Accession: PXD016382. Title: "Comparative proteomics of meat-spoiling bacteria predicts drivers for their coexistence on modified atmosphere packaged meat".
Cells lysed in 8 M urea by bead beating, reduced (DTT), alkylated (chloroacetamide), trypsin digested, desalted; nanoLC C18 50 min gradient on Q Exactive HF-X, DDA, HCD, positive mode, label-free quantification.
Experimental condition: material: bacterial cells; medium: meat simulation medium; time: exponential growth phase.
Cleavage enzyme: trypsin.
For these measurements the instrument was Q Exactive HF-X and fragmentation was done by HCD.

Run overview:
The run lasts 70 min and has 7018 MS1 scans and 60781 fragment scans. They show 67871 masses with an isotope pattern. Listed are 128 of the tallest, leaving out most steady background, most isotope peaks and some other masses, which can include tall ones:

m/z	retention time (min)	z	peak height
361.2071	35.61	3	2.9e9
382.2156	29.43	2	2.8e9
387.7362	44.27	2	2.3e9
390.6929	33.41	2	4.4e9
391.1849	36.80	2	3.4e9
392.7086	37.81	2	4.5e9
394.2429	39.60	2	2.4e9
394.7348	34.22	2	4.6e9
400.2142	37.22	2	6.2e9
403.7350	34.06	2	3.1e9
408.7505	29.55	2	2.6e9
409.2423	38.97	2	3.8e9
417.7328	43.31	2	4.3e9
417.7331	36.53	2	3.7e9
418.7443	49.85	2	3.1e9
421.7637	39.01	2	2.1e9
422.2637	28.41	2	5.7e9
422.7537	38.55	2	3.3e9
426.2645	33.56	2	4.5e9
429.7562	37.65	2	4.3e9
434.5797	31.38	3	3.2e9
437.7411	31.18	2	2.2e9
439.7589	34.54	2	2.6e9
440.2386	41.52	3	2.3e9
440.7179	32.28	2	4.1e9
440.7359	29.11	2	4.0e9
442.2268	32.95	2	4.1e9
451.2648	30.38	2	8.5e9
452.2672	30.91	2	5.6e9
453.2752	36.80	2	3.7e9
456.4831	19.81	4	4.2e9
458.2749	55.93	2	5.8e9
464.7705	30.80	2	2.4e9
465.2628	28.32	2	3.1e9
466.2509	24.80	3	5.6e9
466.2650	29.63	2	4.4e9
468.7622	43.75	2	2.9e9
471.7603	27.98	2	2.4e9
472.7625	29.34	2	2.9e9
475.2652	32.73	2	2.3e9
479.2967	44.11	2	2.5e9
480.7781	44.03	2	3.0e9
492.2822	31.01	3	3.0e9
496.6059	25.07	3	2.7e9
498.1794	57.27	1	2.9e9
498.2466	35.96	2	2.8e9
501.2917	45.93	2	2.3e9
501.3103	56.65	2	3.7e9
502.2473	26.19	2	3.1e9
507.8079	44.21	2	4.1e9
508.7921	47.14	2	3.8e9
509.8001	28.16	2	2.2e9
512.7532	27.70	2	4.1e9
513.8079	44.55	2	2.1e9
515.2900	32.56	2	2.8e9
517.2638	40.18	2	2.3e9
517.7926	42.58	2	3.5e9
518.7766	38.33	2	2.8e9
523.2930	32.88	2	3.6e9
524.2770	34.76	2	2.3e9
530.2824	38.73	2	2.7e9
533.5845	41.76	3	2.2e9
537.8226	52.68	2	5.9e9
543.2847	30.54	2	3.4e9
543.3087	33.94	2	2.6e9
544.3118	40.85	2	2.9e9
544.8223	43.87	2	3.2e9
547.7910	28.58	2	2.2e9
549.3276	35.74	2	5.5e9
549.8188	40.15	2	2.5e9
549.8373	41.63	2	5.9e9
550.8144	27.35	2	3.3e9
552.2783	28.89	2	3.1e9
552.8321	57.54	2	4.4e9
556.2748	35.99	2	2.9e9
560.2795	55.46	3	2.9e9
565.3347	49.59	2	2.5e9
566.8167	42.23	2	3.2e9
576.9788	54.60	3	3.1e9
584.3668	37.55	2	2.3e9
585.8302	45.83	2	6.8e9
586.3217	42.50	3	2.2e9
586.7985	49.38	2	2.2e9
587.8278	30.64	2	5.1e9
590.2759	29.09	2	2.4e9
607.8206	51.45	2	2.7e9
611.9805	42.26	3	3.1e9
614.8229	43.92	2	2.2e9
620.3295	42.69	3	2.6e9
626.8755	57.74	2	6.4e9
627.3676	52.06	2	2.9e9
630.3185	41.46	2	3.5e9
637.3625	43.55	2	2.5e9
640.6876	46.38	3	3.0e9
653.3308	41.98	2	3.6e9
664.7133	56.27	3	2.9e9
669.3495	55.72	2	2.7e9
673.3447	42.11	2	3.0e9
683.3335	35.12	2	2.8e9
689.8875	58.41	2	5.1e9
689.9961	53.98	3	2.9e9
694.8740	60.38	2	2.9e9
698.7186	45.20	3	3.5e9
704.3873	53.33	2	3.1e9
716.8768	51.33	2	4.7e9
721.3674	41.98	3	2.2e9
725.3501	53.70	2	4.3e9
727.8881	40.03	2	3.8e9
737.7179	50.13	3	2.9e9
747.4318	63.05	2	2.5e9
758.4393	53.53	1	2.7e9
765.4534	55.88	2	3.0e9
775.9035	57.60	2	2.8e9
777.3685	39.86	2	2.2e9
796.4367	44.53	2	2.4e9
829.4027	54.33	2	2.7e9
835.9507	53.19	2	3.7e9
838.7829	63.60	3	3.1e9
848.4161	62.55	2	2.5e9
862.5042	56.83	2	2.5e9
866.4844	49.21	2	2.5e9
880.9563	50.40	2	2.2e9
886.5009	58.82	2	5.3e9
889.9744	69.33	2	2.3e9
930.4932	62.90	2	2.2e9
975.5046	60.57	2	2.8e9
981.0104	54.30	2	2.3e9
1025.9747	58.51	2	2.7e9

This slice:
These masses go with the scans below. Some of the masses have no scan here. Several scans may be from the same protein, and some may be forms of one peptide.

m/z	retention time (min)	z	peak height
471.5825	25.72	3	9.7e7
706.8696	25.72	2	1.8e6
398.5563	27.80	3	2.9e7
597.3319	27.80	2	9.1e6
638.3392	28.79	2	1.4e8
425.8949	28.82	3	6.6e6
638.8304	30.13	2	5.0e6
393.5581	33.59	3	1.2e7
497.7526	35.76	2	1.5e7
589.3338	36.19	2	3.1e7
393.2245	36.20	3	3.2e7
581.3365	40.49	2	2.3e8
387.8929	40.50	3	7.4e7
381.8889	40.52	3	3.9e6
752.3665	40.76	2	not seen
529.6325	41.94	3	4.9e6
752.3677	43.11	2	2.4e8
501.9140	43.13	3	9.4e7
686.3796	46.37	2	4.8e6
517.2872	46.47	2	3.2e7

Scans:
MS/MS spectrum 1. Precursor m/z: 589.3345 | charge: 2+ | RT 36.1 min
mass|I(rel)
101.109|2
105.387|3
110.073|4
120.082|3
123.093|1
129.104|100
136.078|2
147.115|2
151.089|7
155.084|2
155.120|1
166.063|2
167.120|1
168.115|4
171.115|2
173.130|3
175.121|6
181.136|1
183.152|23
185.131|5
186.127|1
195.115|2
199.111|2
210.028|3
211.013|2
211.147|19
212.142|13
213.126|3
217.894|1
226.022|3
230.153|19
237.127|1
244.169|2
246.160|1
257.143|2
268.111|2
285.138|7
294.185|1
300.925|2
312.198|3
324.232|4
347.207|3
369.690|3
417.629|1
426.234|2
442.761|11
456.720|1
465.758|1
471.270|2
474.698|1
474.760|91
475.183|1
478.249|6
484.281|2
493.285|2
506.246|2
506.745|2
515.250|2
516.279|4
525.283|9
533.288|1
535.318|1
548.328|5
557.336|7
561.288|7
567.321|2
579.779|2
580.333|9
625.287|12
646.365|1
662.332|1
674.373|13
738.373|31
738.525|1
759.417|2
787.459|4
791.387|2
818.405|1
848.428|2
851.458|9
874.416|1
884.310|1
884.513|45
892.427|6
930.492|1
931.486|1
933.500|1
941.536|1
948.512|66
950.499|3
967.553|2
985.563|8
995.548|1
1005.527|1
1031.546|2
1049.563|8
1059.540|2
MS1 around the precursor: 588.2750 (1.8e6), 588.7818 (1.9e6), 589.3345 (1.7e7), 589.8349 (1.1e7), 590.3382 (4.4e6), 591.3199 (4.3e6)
Sequence: KTPIIM[Oxidation]MTAR
Probability: 0.95
Peak identities:
y8++: 474.760
y8: 948.512
y8-CH4SO: 884.513
y6: 738.373
internal-PI-CO: 183.152
b2: 230.153
internal-PI: 211.147
b2-H2O: 212.142
y6-CH4SO: 674.373
y5: 625.287
y8-CH4SO++: 442.761
prec-H2O++: 580.333
y7: 851.458
y9++: 525.283
y9: 1049.563
y9-CH4SO: 985.563
y5-CH4SO: 561.288
prec-CH4SO++: 557.336
y4: 478.249
y1: 175.121
y9-H2O++: 516.279
y7-CH4SO: 787.459
internal-PII: 324.232
b2-NH3: 213.126
y6++: 369.690
y3: 347.207
internal-TPI: 312.198
a1: 101.109
y7++: 426.234
internal-TP-CO: 171.115
y9-H2O: 1031.546
internal-TP: 199.111
internal-PIIM[Oxidation]: 471.270
y9-CH4SO++: 493.285
internal-TPI-H2O: 294.185
y2: 246.160
y8-H2O++: 465.758
y8-NH3: 931.486

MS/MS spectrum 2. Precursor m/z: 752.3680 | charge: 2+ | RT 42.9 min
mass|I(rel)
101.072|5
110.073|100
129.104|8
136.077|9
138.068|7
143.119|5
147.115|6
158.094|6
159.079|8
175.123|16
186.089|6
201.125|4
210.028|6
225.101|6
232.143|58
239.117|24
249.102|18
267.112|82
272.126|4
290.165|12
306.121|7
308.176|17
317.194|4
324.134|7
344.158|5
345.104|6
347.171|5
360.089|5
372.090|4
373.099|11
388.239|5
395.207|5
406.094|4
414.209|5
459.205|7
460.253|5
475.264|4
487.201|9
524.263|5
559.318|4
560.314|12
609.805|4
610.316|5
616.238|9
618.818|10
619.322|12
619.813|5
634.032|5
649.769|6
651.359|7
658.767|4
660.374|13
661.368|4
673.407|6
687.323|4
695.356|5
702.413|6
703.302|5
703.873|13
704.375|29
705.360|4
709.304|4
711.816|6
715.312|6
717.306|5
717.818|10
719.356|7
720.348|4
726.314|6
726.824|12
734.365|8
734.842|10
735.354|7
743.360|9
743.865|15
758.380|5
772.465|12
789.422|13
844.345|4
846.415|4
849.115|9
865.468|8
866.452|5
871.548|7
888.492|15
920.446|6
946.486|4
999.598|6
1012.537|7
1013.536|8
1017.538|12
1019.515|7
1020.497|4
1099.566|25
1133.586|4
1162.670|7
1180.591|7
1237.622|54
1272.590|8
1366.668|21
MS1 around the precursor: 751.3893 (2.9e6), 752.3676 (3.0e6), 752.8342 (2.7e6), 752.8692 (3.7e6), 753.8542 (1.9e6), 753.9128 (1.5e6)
Sequence: HEGYEVETVLDGR
Probability: 0.99
Peak identities:
Imm-H: 110.073
b2: 267.112
y2: 232.143
y11: 1237.622
a2: 239.117
y12: 1366.668
b2-H2O: 249.102
y1: 175.123
y8: 888.492
prec-NH3++: 743.865
y7: 789.422
y6: 660.374
y11++: 619.322
y9: 1017.538
b4: 487.201
prec-H2O++: 743.360
b5: 616.238
Imm-Y: 136.077
b11: 1272.590
a4: 459.205
b3-H2O: 306.121
y10: 1180.591
b3: 324.134
b6: 715.312
y1-NH3: 158.094
y11-H2O++: 610.316
y7++: 395.207
y3: 347.171
y4: 460.253
internal-TV: 201.125
b7: 844.345
y5: 559.318

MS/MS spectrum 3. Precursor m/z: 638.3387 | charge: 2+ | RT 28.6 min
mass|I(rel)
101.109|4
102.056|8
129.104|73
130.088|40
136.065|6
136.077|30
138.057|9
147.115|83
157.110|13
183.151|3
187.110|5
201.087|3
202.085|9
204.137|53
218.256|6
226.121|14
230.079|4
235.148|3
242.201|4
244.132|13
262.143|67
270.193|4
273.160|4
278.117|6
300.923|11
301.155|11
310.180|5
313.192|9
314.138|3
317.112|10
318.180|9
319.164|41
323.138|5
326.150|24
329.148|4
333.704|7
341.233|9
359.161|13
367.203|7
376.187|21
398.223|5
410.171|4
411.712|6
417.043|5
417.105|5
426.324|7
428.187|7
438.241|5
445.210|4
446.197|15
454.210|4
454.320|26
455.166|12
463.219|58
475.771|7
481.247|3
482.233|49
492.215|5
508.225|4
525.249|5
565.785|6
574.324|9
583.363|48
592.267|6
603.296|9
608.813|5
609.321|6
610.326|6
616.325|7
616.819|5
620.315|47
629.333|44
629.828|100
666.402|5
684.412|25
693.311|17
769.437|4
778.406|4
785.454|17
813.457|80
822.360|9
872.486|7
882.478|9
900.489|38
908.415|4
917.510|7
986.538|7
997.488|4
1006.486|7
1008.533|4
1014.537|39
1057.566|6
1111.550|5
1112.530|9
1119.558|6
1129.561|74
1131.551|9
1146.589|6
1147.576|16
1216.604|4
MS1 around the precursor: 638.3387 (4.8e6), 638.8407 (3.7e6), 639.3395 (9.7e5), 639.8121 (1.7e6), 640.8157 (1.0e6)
Sequence: RIAIETESNDK
Probability: 0.99
Peak identities:
prec-NH3++: 629.828
y1: 147.115
b7: 813.457
b10: 1129.561
y1-H2O: 129.104
y2: 262.143
y4: 463.219
b5: 583.363
prec-H2O++: 629.333
y1-NH3: 130.088
b9: 1014.537
b8: 900.489
b4: 454.320
b6: 684.412
y3: 376.187
y6: 693.311
y4-NH3: 446.197
y2-H2O: 244.132
y3-NH3: 359.161
internal-SND: 317.112
b10-NH3: 1112.530
b8-H2O: 882.478
b3: 341.233
y7: 822.360
internal-SN: 202.085
Imm-E: 102.056
a4: 426.324
y9: 1006.486
b6-H2O++: 333.704
a9: 986.538
y5: 592.267
y10: 1119.558
b7-H2O++: 398.223
b10-H2O: 1111.550
b6-H2O: 666.402
a2: 242.201
b2: 270.193
Imm-K: 101.109
internal-ND: 230.079
y4-H2O: 445.210

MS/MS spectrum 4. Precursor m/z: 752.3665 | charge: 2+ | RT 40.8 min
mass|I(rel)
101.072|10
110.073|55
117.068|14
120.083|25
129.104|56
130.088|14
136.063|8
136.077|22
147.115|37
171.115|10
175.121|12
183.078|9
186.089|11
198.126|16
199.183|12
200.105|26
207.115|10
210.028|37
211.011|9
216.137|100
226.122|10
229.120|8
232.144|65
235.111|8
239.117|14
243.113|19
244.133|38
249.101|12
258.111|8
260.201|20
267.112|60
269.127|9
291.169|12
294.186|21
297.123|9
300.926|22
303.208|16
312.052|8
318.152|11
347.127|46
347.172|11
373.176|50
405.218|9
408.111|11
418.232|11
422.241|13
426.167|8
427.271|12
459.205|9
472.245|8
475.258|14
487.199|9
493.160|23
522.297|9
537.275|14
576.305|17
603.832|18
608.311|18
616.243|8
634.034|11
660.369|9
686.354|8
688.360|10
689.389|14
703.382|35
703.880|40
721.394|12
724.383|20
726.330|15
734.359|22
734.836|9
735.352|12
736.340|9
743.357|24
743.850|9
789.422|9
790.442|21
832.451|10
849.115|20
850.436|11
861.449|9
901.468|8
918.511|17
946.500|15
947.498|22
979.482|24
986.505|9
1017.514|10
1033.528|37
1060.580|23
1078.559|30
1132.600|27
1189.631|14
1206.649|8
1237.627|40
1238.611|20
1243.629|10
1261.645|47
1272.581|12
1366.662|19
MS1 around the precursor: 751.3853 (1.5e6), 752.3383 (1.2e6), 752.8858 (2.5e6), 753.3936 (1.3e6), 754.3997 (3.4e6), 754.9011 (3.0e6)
The same precursor as scan 2, but 2 min earlier. Shared peaks include that scan's b11, y1, y2, y3, y6, y7, y11 and y12.
Sequence: HEGYEVETVLDGR
Probability: 0.99
Peak identities:
y2: 232.144
b2: 267.112
Imm-H: 110.073
y11: 1237.627
prec-H2O++: 743.357
Imm-Y: 136.077
y12: 1366.662
a2: 239.117
b11: 1272.581
b2-H2O: 249.101
y1: 175.121
y3: 347.172
prec-NH3++: 743.850
a4: 459.205
y6: 660.369
y7: 789.422
b4: 487.199
b5: 616.243

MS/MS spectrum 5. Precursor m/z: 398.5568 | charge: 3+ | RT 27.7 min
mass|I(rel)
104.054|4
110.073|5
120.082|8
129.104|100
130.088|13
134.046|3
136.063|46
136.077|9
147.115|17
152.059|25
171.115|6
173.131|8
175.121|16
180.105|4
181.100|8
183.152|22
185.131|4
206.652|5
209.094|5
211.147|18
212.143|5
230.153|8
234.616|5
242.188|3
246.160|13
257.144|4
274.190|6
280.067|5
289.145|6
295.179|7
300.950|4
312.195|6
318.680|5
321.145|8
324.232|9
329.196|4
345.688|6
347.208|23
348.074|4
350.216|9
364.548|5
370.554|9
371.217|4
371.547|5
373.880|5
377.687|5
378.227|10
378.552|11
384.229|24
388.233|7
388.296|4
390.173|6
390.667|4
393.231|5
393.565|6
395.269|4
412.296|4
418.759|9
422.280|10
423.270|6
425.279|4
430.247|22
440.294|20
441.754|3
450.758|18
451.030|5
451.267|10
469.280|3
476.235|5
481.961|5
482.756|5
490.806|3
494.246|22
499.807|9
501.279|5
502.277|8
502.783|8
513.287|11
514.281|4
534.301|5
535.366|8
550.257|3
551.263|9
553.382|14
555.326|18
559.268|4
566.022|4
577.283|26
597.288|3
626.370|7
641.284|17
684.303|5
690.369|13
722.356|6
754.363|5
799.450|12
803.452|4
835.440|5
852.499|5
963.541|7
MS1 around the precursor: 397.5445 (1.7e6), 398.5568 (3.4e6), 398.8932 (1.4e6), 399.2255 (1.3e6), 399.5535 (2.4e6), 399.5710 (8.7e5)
Relative to scan 1, the neutral mass is about 15.99 Da heavier. Shared peaks include scan 1's b2, y1, y2 and y3. Moved by the same mass, divided by the ion's charge: that scan's y4 to 494.246, y5 to 641.284, y6 to 754.363, y6++ to 377.687, y8++ to 482.756.
Sequence: KTPIIM[Oxidation]M[Oxidation]TAR
Probability: 0.99
Peak identities:
y5-CH4SO: 577.283
y3: 347.208
y4-CH4SO: 430.247
y4: 494.246
b4: 440.294
y8-CH4SO++: 450.758
y5: 641.284
y1: 175.121
b5: 553.382
y2: 246.160
y6-CH4SO: 690.369
b4-H2O: 422.280
internal-PII: 324.232
b5-H2O: 535.366
b2: 230.153
y5++: 321.145
y5-CH4SO++: 289.145
y6-CH4SO++: 345.688
b4-NH3: 423.270
internal-TPI: 312.195
y6++: 377.687
y6: 754.363
y8++: 482.756
b2-H2O: 212.143
y4-H2O: 476.235
y7-CH4SO: 803.452
Imm-M: 104.054
a4: 412.296
internal-TPII: 425.279
y3-H2O: 329.196

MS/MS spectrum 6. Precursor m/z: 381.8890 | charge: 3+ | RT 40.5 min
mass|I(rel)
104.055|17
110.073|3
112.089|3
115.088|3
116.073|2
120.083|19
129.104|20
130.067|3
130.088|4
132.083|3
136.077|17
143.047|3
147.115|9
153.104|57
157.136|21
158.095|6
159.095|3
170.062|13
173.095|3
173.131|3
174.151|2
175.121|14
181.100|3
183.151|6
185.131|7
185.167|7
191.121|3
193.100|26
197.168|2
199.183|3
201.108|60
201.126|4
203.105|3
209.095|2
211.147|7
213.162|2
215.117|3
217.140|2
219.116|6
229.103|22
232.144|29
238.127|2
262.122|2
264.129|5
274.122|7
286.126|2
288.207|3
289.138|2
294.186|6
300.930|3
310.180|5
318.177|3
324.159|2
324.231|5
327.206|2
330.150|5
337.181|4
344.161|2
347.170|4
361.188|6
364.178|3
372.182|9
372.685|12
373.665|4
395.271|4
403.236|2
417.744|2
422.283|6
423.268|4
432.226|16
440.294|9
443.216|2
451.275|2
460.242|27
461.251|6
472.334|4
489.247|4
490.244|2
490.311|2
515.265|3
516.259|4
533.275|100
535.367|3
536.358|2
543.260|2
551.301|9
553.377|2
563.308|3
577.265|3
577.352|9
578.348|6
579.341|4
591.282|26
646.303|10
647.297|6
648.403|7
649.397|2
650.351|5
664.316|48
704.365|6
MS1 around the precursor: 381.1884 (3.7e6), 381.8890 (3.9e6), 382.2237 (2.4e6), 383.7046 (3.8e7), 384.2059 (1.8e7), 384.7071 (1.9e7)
Sequence: KTPIIMMT[Dehydrated]AR
Probability: 0.35
Runners-up: anything else [0.65]
Peak identities:
y4: 460.242
y5: 591.282
Imm-M: 104.055
y1: 175.121
b4: 440.294
y1-NH3: 158.095
b4-H2O: 422.283
y6: 704.365
b3-NH3: 310.180
b4-NH3: 423.268
Imm-R-NH3: 112.089
b5-H2O: 535.367
b5-NH3: 536.358
b5: 553.377
b3: 327.206
y4-NH3: 443.216

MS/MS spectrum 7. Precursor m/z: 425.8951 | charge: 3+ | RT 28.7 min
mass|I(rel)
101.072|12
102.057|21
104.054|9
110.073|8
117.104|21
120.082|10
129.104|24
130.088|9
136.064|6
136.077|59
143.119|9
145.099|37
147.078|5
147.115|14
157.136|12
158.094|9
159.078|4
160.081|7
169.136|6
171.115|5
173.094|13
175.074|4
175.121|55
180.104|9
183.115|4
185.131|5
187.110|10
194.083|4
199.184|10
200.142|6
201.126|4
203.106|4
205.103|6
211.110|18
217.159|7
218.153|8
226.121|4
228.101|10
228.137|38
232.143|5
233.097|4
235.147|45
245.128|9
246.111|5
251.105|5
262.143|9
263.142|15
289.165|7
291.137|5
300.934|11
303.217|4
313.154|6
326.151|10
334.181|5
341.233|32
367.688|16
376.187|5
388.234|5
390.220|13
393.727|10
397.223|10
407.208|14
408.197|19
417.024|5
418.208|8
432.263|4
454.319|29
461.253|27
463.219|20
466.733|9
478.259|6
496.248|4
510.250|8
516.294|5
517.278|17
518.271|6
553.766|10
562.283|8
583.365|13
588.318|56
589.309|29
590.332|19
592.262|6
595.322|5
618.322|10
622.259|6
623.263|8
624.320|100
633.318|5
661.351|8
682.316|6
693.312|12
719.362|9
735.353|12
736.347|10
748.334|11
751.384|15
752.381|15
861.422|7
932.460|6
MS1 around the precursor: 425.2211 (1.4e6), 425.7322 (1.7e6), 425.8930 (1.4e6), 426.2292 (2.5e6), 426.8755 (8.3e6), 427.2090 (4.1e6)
The same neutral mass as scan 3, at another charge and at about the same time. Recurring here: that scan's b4, b5, y1, y2, y3, y4, y5 and y6.
Sequence: RIAIETESNDK
Probability: 0.90
Peak identities:
b3: 341.233
b4: 454.319
y1-H2O: 129.104
Imm-E: 102.057
y4: 463.219
y1: 147.115
b5: 583.365
y6: 693.312
y2: 262.143
y1-NH3: 130.088
y5: 592.262
y3: 376.187

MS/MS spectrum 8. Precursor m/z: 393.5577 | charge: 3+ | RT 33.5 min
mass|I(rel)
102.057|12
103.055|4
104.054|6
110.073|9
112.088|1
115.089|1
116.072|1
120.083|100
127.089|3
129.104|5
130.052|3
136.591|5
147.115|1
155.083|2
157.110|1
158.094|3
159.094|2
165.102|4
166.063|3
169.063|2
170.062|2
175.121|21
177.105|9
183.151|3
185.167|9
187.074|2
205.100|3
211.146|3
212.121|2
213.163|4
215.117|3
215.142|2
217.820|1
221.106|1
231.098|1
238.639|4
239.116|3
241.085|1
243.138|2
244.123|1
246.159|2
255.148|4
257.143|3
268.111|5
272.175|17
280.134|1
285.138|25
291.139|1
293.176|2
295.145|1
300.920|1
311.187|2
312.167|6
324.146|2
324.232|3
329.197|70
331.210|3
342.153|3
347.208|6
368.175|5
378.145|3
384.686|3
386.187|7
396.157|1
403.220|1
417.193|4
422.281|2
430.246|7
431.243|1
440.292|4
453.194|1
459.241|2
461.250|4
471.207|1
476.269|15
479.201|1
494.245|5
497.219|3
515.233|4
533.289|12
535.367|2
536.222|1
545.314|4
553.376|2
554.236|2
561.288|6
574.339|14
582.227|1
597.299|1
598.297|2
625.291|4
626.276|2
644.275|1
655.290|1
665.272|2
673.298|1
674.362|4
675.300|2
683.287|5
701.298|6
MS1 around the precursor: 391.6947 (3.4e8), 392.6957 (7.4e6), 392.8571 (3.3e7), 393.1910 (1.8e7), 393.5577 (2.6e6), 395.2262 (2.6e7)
Sequence: KTPIIMM[Oxidation]TAR at M+1
Probability: 0.98
Peak identities:
y3-H2O: 329.197
y1: 175.121
y4-CH4SO: 430.246
y5-CH4SO: 561.288
Imm-M: 104.054
y3: 347.208
y4: 494.245
y5: 625.291
y3-H2O++: 165.102
b4: 440.292
y4-NH3++: 239.116
internal-PII: 324.232
y1-NH3: 158.094
b5-H2O: 535.367
b4-H2O: 422.281
b5: 553.376
y2: 246.159
Imm-R-NH3: 112.088
y1-H2O: 157.110

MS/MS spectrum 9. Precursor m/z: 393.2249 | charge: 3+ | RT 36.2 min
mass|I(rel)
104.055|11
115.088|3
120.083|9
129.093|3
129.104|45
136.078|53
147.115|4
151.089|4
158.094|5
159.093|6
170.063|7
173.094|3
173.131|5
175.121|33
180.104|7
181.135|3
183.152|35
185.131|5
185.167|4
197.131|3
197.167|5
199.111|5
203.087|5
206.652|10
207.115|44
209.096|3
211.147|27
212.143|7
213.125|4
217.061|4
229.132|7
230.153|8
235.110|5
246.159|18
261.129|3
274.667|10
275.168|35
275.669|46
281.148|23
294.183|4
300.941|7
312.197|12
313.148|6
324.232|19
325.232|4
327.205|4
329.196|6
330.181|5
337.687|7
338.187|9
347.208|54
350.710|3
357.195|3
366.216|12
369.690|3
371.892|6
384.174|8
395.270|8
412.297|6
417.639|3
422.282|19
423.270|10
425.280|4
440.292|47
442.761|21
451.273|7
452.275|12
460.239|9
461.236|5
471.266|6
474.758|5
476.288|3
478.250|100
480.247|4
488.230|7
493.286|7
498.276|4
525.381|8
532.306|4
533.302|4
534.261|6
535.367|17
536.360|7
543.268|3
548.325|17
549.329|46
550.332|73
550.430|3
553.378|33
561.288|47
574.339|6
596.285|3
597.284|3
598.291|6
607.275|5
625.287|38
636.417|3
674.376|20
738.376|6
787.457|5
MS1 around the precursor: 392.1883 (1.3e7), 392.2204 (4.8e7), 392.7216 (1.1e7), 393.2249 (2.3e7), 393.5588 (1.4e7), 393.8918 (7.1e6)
Same neutral mass as scan 1, in a different charge state and at about the same time. Shared peaks include scan 1's y1, y2, y3, y4, y5, y6, y6++ and y8++.
Sequence: KTPIIM[Oxidation]MTAR
Probability: 0.99
Peak identities:
y4: 478.250
y3: 347.208
b4: 440.292
y5-CH4SO: 561.288
y5: 625.287
y1: 175.121
b5: 553.378
y5-CH4SO++: 281.148
y8-CH4SO++: 442.761
y6-CH4SO: 674.376
internal-PII: 324.232
b4-H2O: 422.282
y2: 246.159
b5-H2O: 535.367
internal-TPI: 312.197
Imm-M: 104.055
b4-NH3: 423.270
y4-H2O: 460.239
b2: 230.153
a5: 525.381
y2-NH3: 229.132
b2-H2O: 212.143
internal-PIIM[Oxidation]: 471.266
y3-H2O: 329.196
y6: 738.376
a4: 412.297
y5++: 313.148
prec-CH4SO+++: 371.892
y1-NH3: 158.094
y3-NH3: 330.181
y8++: 474.758
y7-CH4SO: 787.457
y5-H2O: 607.275
internal-TPII: 425.280
b3: 327.205
internal-TPI-H2O: 294.183
b2-NH3: 213.125
b6-CH4SO: 636.417
b6++: 350.710
y6++: 369.690

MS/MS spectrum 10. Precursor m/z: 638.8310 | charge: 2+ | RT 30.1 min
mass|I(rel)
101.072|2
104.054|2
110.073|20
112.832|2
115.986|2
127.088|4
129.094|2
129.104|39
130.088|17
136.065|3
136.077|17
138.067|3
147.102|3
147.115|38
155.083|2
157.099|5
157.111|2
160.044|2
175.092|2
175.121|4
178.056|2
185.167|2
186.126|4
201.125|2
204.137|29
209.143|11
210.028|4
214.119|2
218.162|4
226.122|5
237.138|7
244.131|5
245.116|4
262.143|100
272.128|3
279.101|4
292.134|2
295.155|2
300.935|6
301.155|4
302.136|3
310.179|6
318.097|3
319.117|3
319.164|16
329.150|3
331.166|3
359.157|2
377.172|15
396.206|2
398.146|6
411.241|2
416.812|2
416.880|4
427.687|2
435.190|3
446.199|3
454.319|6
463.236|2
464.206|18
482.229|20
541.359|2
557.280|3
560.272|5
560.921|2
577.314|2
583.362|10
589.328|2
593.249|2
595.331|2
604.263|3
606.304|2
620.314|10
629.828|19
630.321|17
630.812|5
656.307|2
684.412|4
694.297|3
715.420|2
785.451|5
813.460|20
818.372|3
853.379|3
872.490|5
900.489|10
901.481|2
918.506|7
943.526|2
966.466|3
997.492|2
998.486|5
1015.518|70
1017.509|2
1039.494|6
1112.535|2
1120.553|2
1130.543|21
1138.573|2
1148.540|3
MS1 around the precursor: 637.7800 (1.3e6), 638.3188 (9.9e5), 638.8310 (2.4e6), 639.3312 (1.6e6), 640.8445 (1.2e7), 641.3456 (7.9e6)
Relative to scan 7, the neutral mass is about 0.98 Da heavier. The peaks in common include that scan's b4, b5, y1 and y2. Shifted by that mass: that scan's y3 to 377.172, y4 to 464.206, y5 to 593.249, y6 to 694.297.
Sequence: RIAIETESN[Deamidated]DK
Probability: 0.99
Peak identities:
y2: 262.143
b9: 1015.518
y1-H2O: 129.104
y1: 147.115
b10: 1130.543
b7: 813.460
prec-H2O++: 629.828
y4: 464.206
prec-NH3++: 630.321
y1-NH3: 130.088
y3: 377.172
b5: 583.362
b8: 900.489
b4: 454.319
y2-H2O: 244.131
b9-NH3: 998.486
a8: 872.490
y2-NH3: 245.116
b6: 684.412
y6: 694.297
internal-SN[Deamidated]D: 318.097
y3-H2O: 359.157
b10-H2O: 1112.535
y5: 593.249
y10: 1120.553

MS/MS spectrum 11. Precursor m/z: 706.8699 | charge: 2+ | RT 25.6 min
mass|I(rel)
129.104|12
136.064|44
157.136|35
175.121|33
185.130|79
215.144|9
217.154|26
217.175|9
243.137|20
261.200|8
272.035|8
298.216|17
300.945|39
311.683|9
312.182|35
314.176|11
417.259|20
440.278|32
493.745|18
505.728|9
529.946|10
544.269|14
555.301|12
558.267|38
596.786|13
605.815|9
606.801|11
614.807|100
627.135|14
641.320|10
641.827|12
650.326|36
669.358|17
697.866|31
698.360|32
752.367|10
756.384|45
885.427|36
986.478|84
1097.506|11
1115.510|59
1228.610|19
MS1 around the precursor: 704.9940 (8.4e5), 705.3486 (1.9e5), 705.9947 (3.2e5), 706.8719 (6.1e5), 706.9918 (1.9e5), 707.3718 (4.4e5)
Sequence: IAIETESNDKHR
Probability: 0.99
Peak identities:
y10++: 614.807
y8: 986.478
b2: 185.130
y6: 756.384
y9++: 558.267
y11++: 650.326
y7: 885.427
a2: 157.136
y2: 312.182
y1: 175.121
y3: 440.278
prec-NH3++: 698.360
prec-H2O++: 697.866
internal-IE: 243.137
y10: 1228.610
y8++: 493.745
b3: 298.216
y5: 669.358
y4: 555.301
y11-H2O++ M+1: 641.827
y9-H2O: 1097.506
internal-AIE: 314.176
y11-H2O++: 641.320
internal-IE-CO: 215.144

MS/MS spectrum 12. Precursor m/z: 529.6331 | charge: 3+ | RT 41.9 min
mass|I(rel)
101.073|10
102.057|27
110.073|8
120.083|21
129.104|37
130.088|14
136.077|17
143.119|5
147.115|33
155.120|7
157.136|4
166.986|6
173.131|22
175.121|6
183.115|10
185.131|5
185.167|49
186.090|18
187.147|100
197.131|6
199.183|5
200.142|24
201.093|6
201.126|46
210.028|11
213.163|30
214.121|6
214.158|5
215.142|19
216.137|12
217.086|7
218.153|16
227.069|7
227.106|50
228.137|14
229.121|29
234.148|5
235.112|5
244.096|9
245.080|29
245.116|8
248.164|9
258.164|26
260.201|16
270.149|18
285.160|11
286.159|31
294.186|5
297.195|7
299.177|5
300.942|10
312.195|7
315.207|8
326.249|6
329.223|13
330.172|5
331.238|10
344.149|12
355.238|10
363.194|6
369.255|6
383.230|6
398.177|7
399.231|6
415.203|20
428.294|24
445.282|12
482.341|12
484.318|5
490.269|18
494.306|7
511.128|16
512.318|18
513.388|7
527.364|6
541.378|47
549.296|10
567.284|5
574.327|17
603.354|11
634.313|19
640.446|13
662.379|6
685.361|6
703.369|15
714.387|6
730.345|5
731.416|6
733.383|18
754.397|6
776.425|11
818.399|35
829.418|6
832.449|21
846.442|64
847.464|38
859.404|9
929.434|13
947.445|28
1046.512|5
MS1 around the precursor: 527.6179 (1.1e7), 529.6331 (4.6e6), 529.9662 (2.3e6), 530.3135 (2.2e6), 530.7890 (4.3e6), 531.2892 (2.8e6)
Sequence: SKVLIVEDEENLAK
Probability: 0.99
Peak identities:
b5: 541.378
y2-NH3: 201.126
y1-H2O: 129.104
y7: 818.399
y1: 147.115
y8: 947.445
Imm-E: 102.057
y2-H2O: 200.142
b4: 428.294
y5: 574.327
y2: 218.153
y6: 703.369
y1-NH3: 130.088
y8-H2O: 929.434
b6: 640.446
internal-VED: 344.149
y4: 445.282
b2: 216.137
y3: 331.238
b3: 315.207
b3-H2O: 297.195
internal-VLI: 326.249
internal-NLA: 299.177
y9: 1046.512
Likely co-fragmented peptide: VLANLSVDTK (2+, m/z 530.31): b2 213.163, y2 248.164, y3 363.194, y5 549.296, y6 662.379, y7 776.425, y8 847.464

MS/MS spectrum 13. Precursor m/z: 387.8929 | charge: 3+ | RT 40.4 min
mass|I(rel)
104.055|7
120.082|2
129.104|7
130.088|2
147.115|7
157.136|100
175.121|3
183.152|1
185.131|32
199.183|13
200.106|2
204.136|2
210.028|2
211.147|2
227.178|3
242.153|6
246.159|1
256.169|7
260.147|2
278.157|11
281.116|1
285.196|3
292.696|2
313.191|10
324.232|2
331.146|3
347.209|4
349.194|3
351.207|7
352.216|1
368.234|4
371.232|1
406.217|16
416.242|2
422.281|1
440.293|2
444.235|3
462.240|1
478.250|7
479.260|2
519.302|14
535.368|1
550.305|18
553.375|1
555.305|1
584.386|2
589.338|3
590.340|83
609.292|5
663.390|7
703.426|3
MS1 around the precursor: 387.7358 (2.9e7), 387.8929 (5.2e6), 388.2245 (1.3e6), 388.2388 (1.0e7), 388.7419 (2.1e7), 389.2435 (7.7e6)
Compared with scan 9, this peptide measures about 16.00 Da lighter. The peaks in common include that scan's b4, b5, y1, y2, y3 and y4. Moved by the same mass: scan 9's y5 to 609.292.
Sequence: KTPIIMMTAR
Probability: 0.90
Peak identities:
y4: 478.250
Imm-M: 104.055
y5: 609.292
y3: 347.209
y1: 175.121
b4: 440.293
b4-H2O: 422.281
b5: 553.375
y2: 246.159
b5-H2O: 535.368

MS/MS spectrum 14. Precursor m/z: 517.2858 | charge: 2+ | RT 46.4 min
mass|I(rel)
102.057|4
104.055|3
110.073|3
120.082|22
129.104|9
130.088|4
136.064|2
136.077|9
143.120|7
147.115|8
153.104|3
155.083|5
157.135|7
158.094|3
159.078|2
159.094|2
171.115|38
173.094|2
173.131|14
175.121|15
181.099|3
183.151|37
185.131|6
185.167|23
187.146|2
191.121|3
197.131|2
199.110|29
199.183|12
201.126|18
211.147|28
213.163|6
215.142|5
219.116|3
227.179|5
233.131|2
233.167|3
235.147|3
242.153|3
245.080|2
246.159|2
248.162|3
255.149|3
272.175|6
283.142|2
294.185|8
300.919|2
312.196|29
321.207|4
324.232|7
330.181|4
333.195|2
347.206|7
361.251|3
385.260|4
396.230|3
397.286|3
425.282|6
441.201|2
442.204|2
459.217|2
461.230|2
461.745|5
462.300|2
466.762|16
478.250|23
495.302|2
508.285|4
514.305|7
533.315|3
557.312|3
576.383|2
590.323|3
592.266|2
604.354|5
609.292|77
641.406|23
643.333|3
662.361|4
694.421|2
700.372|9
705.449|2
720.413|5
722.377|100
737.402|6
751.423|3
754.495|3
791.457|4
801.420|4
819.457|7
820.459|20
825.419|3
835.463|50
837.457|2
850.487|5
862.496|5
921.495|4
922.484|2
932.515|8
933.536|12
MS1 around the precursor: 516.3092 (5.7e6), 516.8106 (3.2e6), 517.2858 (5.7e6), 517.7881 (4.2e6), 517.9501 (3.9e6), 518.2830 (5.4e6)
Compared with scan 13, the neutral mass is about 128.10 Da lighter. Recurring here: that scan's y1, y2, y3, y4 and y5. Shifted by that mass: scan 13's b4 to 312.196 (b3 here), b5 to 425.282 (b4 here).
Sequence: TPIIMMTAR
Probability: 0.99
Peak identities:
y6: 722.377
y5: 609.292
y7: 835.463
a2: 171.115
internal-PI-CO: 183.151
b3: 312.196
b2: 199.110
internal-PI: 211.147
y4: 478.250
y8++: 466.762
y1: 175.121
internal-II-CO: 199.183
y8: 932.515
b3-H2O: 294.185
internal-PII: 324.232
y3: 347.206
b4: 425.282
internal-II: 227.179
internal-TA-H2O: 155.083
prec-H2O++: 508.285
y3-NH3: 330.181
a4: 397.286
y1-NH3: 158.094
Imm-M: 104.055
b2-H2O: 181.099
y2: 246.159
y5-NH3: 592.266
internal-TA: 173.094
Likely co-fragmented peptide: KYQLAFTGEELPR (3+, m/z 517.95): y2 272.175, y3 385.260, y4 514.305, b4 533.315, b5 604.354, y6 700.372, b6 751.423, y7 801.420

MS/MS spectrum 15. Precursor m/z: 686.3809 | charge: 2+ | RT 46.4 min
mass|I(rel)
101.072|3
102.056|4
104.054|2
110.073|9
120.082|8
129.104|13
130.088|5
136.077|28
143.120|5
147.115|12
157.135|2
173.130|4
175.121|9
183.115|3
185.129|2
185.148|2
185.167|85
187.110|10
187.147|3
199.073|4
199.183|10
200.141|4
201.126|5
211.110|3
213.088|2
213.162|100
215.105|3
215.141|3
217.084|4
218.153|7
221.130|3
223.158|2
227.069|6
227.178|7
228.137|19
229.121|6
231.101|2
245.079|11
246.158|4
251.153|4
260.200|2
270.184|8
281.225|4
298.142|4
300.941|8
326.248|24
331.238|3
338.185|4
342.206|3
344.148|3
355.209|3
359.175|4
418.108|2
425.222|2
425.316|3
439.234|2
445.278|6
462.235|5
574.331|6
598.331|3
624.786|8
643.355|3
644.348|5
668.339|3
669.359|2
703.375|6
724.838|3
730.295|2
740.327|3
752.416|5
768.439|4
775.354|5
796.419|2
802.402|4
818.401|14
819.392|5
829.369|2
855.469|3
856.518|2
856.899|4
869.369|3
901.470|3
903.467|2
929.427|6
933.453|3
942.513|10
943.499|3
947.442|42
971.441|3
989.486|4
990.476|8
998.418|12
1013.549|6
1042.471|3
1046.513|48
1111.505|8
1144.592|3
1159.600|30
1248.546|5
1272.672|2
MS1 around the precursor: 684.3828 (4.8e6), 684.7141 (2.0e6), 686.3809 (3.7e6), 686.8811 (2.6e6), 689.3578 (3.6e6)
Compared with scan 12, this peptide measures about 215.13 Da lighter. The peaks in common include that scan's y2, y3, y4, y5, y6, y7, y8 and y9. Shifted by that mass: scan 12's b4 to 213.162 (b2 here), b5 to 326.248 (b3 here), b6 to 425.316 (b4 here).
Sequence: VLIVEDEENLAK
Probability: 0.99
Peak identities:
b2: 213.162
a2: 185.167
y9: 1046.513
y8: 947.442
y10: 1159.600
b3: 326.248
internal-NL: 228.137
y7: 818.401
y1-H2O: 129.104
y1: 147.115
internal-ED: 245.079
internal-LI-CO: 199.183
y2: 218.153
internal-LI: 227.178
y6: 703.375
y4: 445.278
y8-H2O: 929.427
internal-ED-H2O: 227.069
internal-VE: 229.121
y5: 574.331
y2-NH3: 201.126
y1-NH3: 130.088
y2-H2O: 200.141
internal-ED-CO: 217.084
Imm-E: 102.056
y3: 331.238
internal-VED: 344.148
internal-IVE: 342.206
internal-VE-H2O: 211.110
b4: 425.316
y11: 1272.672
internal-LA-CO: 157.135
internal-LA: 185.129

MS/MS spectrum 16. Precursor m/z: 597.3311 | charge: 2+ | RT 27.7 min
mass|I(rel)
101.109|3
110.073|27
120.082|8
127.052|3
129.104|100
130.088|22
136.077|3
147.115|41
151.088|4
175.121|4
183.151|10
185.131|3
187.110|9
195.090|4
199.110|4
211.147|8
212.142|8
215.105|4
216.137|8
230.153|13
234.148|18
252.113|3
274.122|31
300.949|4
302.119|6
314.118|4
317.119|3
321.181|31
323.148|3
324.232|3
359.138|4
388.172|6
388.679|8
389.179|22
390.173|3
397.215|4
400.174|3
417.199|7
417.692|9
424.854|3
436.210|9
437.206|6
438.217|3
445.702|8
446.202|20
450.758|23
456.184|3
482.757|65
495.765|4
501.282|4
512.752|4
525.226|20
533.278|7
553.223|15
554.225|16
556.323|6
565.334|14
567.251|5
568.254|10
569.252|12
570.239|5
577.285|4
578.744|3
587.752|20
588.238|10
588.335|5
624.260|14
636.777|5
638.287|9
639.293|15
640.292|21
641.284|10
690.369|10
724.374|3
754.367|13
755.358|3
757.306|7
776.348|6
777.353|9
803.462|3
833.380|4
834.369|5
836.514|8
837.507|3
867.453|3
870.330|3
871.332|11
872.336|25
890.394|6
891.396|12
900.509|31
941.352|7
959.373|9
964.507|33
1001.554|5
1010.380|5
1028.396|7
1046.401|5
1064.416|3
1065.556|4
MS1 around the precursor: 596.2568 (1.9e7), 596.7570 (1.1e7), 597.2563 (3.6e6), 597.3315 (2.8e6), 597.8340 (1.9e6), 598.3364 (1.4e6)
The same neutral mass as scan 5, at another charge and at about the same time. The peaks in common include that scan's b2, y1, y5, y6 and y8++.
Sequence: KTPIIM[Oxidation]M[Oxidation]TAR
Probability: 0.99
Peak identities:
y8++: 482.757
y8: 964.507
y8-CH4SO: 900.509
y8-CH4SO++: 450.758
y5-NH3: 624.260
prec-CH4SO++: 565.334
y6: 754.367
b2: 230.153
y6-CH4SO: 690.369
y5: 641.284
b2-H2O: 212.142
y9++: 533.278
y9-CH4SO: 1001.554
y1: 175.121
y5-CH4SO: 577.285
y9-CH4SO++: 501.282
y9: 1065.556
a1: 101.109
y7: 867.453

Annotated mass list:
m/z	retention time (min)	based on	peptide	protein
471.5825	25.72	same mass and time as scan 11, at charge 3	IAIETESNDKHR	Response regulator transcription factor (A0AB35FXG9)
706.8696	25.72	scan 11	IAIETESNDKHR	Response regulator transcription factor (A0AB35FXG9)
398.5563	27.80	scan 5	KTPIIM[Oxidation]M[Oxidation]TAR	Response regulator transcription factor (A0AB35FXG9)
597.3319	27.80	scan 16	KTPIIM[Oxidation]M[Oxidation]TAR	Response regulator transcription factor (A0AB35FXG9)
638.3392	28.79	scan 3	RIAIETESNDK	Response regulator transcription factor (A0AB35FXG9)
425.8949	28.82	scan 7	RIAIETESNDK	Response regulator transcription factor (A0AB35FXG9)
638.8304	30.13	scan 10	RIAIETESN[Deamidated]DK	Response regulator transcription factor (A0AB35FXG9)
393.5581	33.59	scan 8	KTPIIMM[Oxidation]TAR at M+1	Response regulator transcription factor (A0AB35FXG9)
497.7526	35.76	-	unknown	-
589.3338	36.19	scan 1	KTPIIM[Oxidation]MTAR	Response regulator transcription factor (A0AB35FXG9)
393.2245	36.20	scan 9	KTPIIM[Oxidation]MTAR	Response regulator transcription factor (A0AB35FXG9)
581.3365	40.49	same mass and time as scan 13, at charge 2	KTPIIMMTAR	Response regulator transcription factor (A0AB35FXG9)
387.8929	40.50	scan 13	KTPIIMMTAR	Response regulator transcription factor (A0AB35FXG9)
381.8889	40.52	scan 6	KTPIIMMT[Dehydrated]AR (only a guess)	Response regulator transcription factor (A0AB35FXG9), if the peptide is right
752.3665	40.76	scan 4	HEGYEVETVLDGR	Response regulator transcription factor (A0AB35FXG9)
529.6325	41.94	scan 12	SKVLIVEDEENLAK	Response regulator transcription factor (A0AB35FXG9)
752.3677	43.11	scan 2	HEGYEVETVLDGR	Response regulator transcription factor (A0AB35FXG9)
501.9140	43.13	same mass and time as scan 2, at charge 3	HEGYEVETVLDGR	Response regulator transcription factor (A0AB35FXG9)
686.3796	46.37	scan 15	VLIVEDEENLAK	Response regulator transcription factor (A0AB35FXG9)
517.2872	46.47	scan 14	TPIIMMTAR	Response regulator transcription factor (A0AB35FXG9)

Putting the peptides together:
- Scans 1, 2, 3, 4, 5, 7, 8, 9, 10, 11, 12, 13, 14, 15 and 16: 7 peptides of Response regulator transcription factor (KII88_01645, A0AB35FXG9). These scans cover residues 2-15, 23-35, 72-81 and 118-130 of its 229 residues. Scan 6 may belong here too.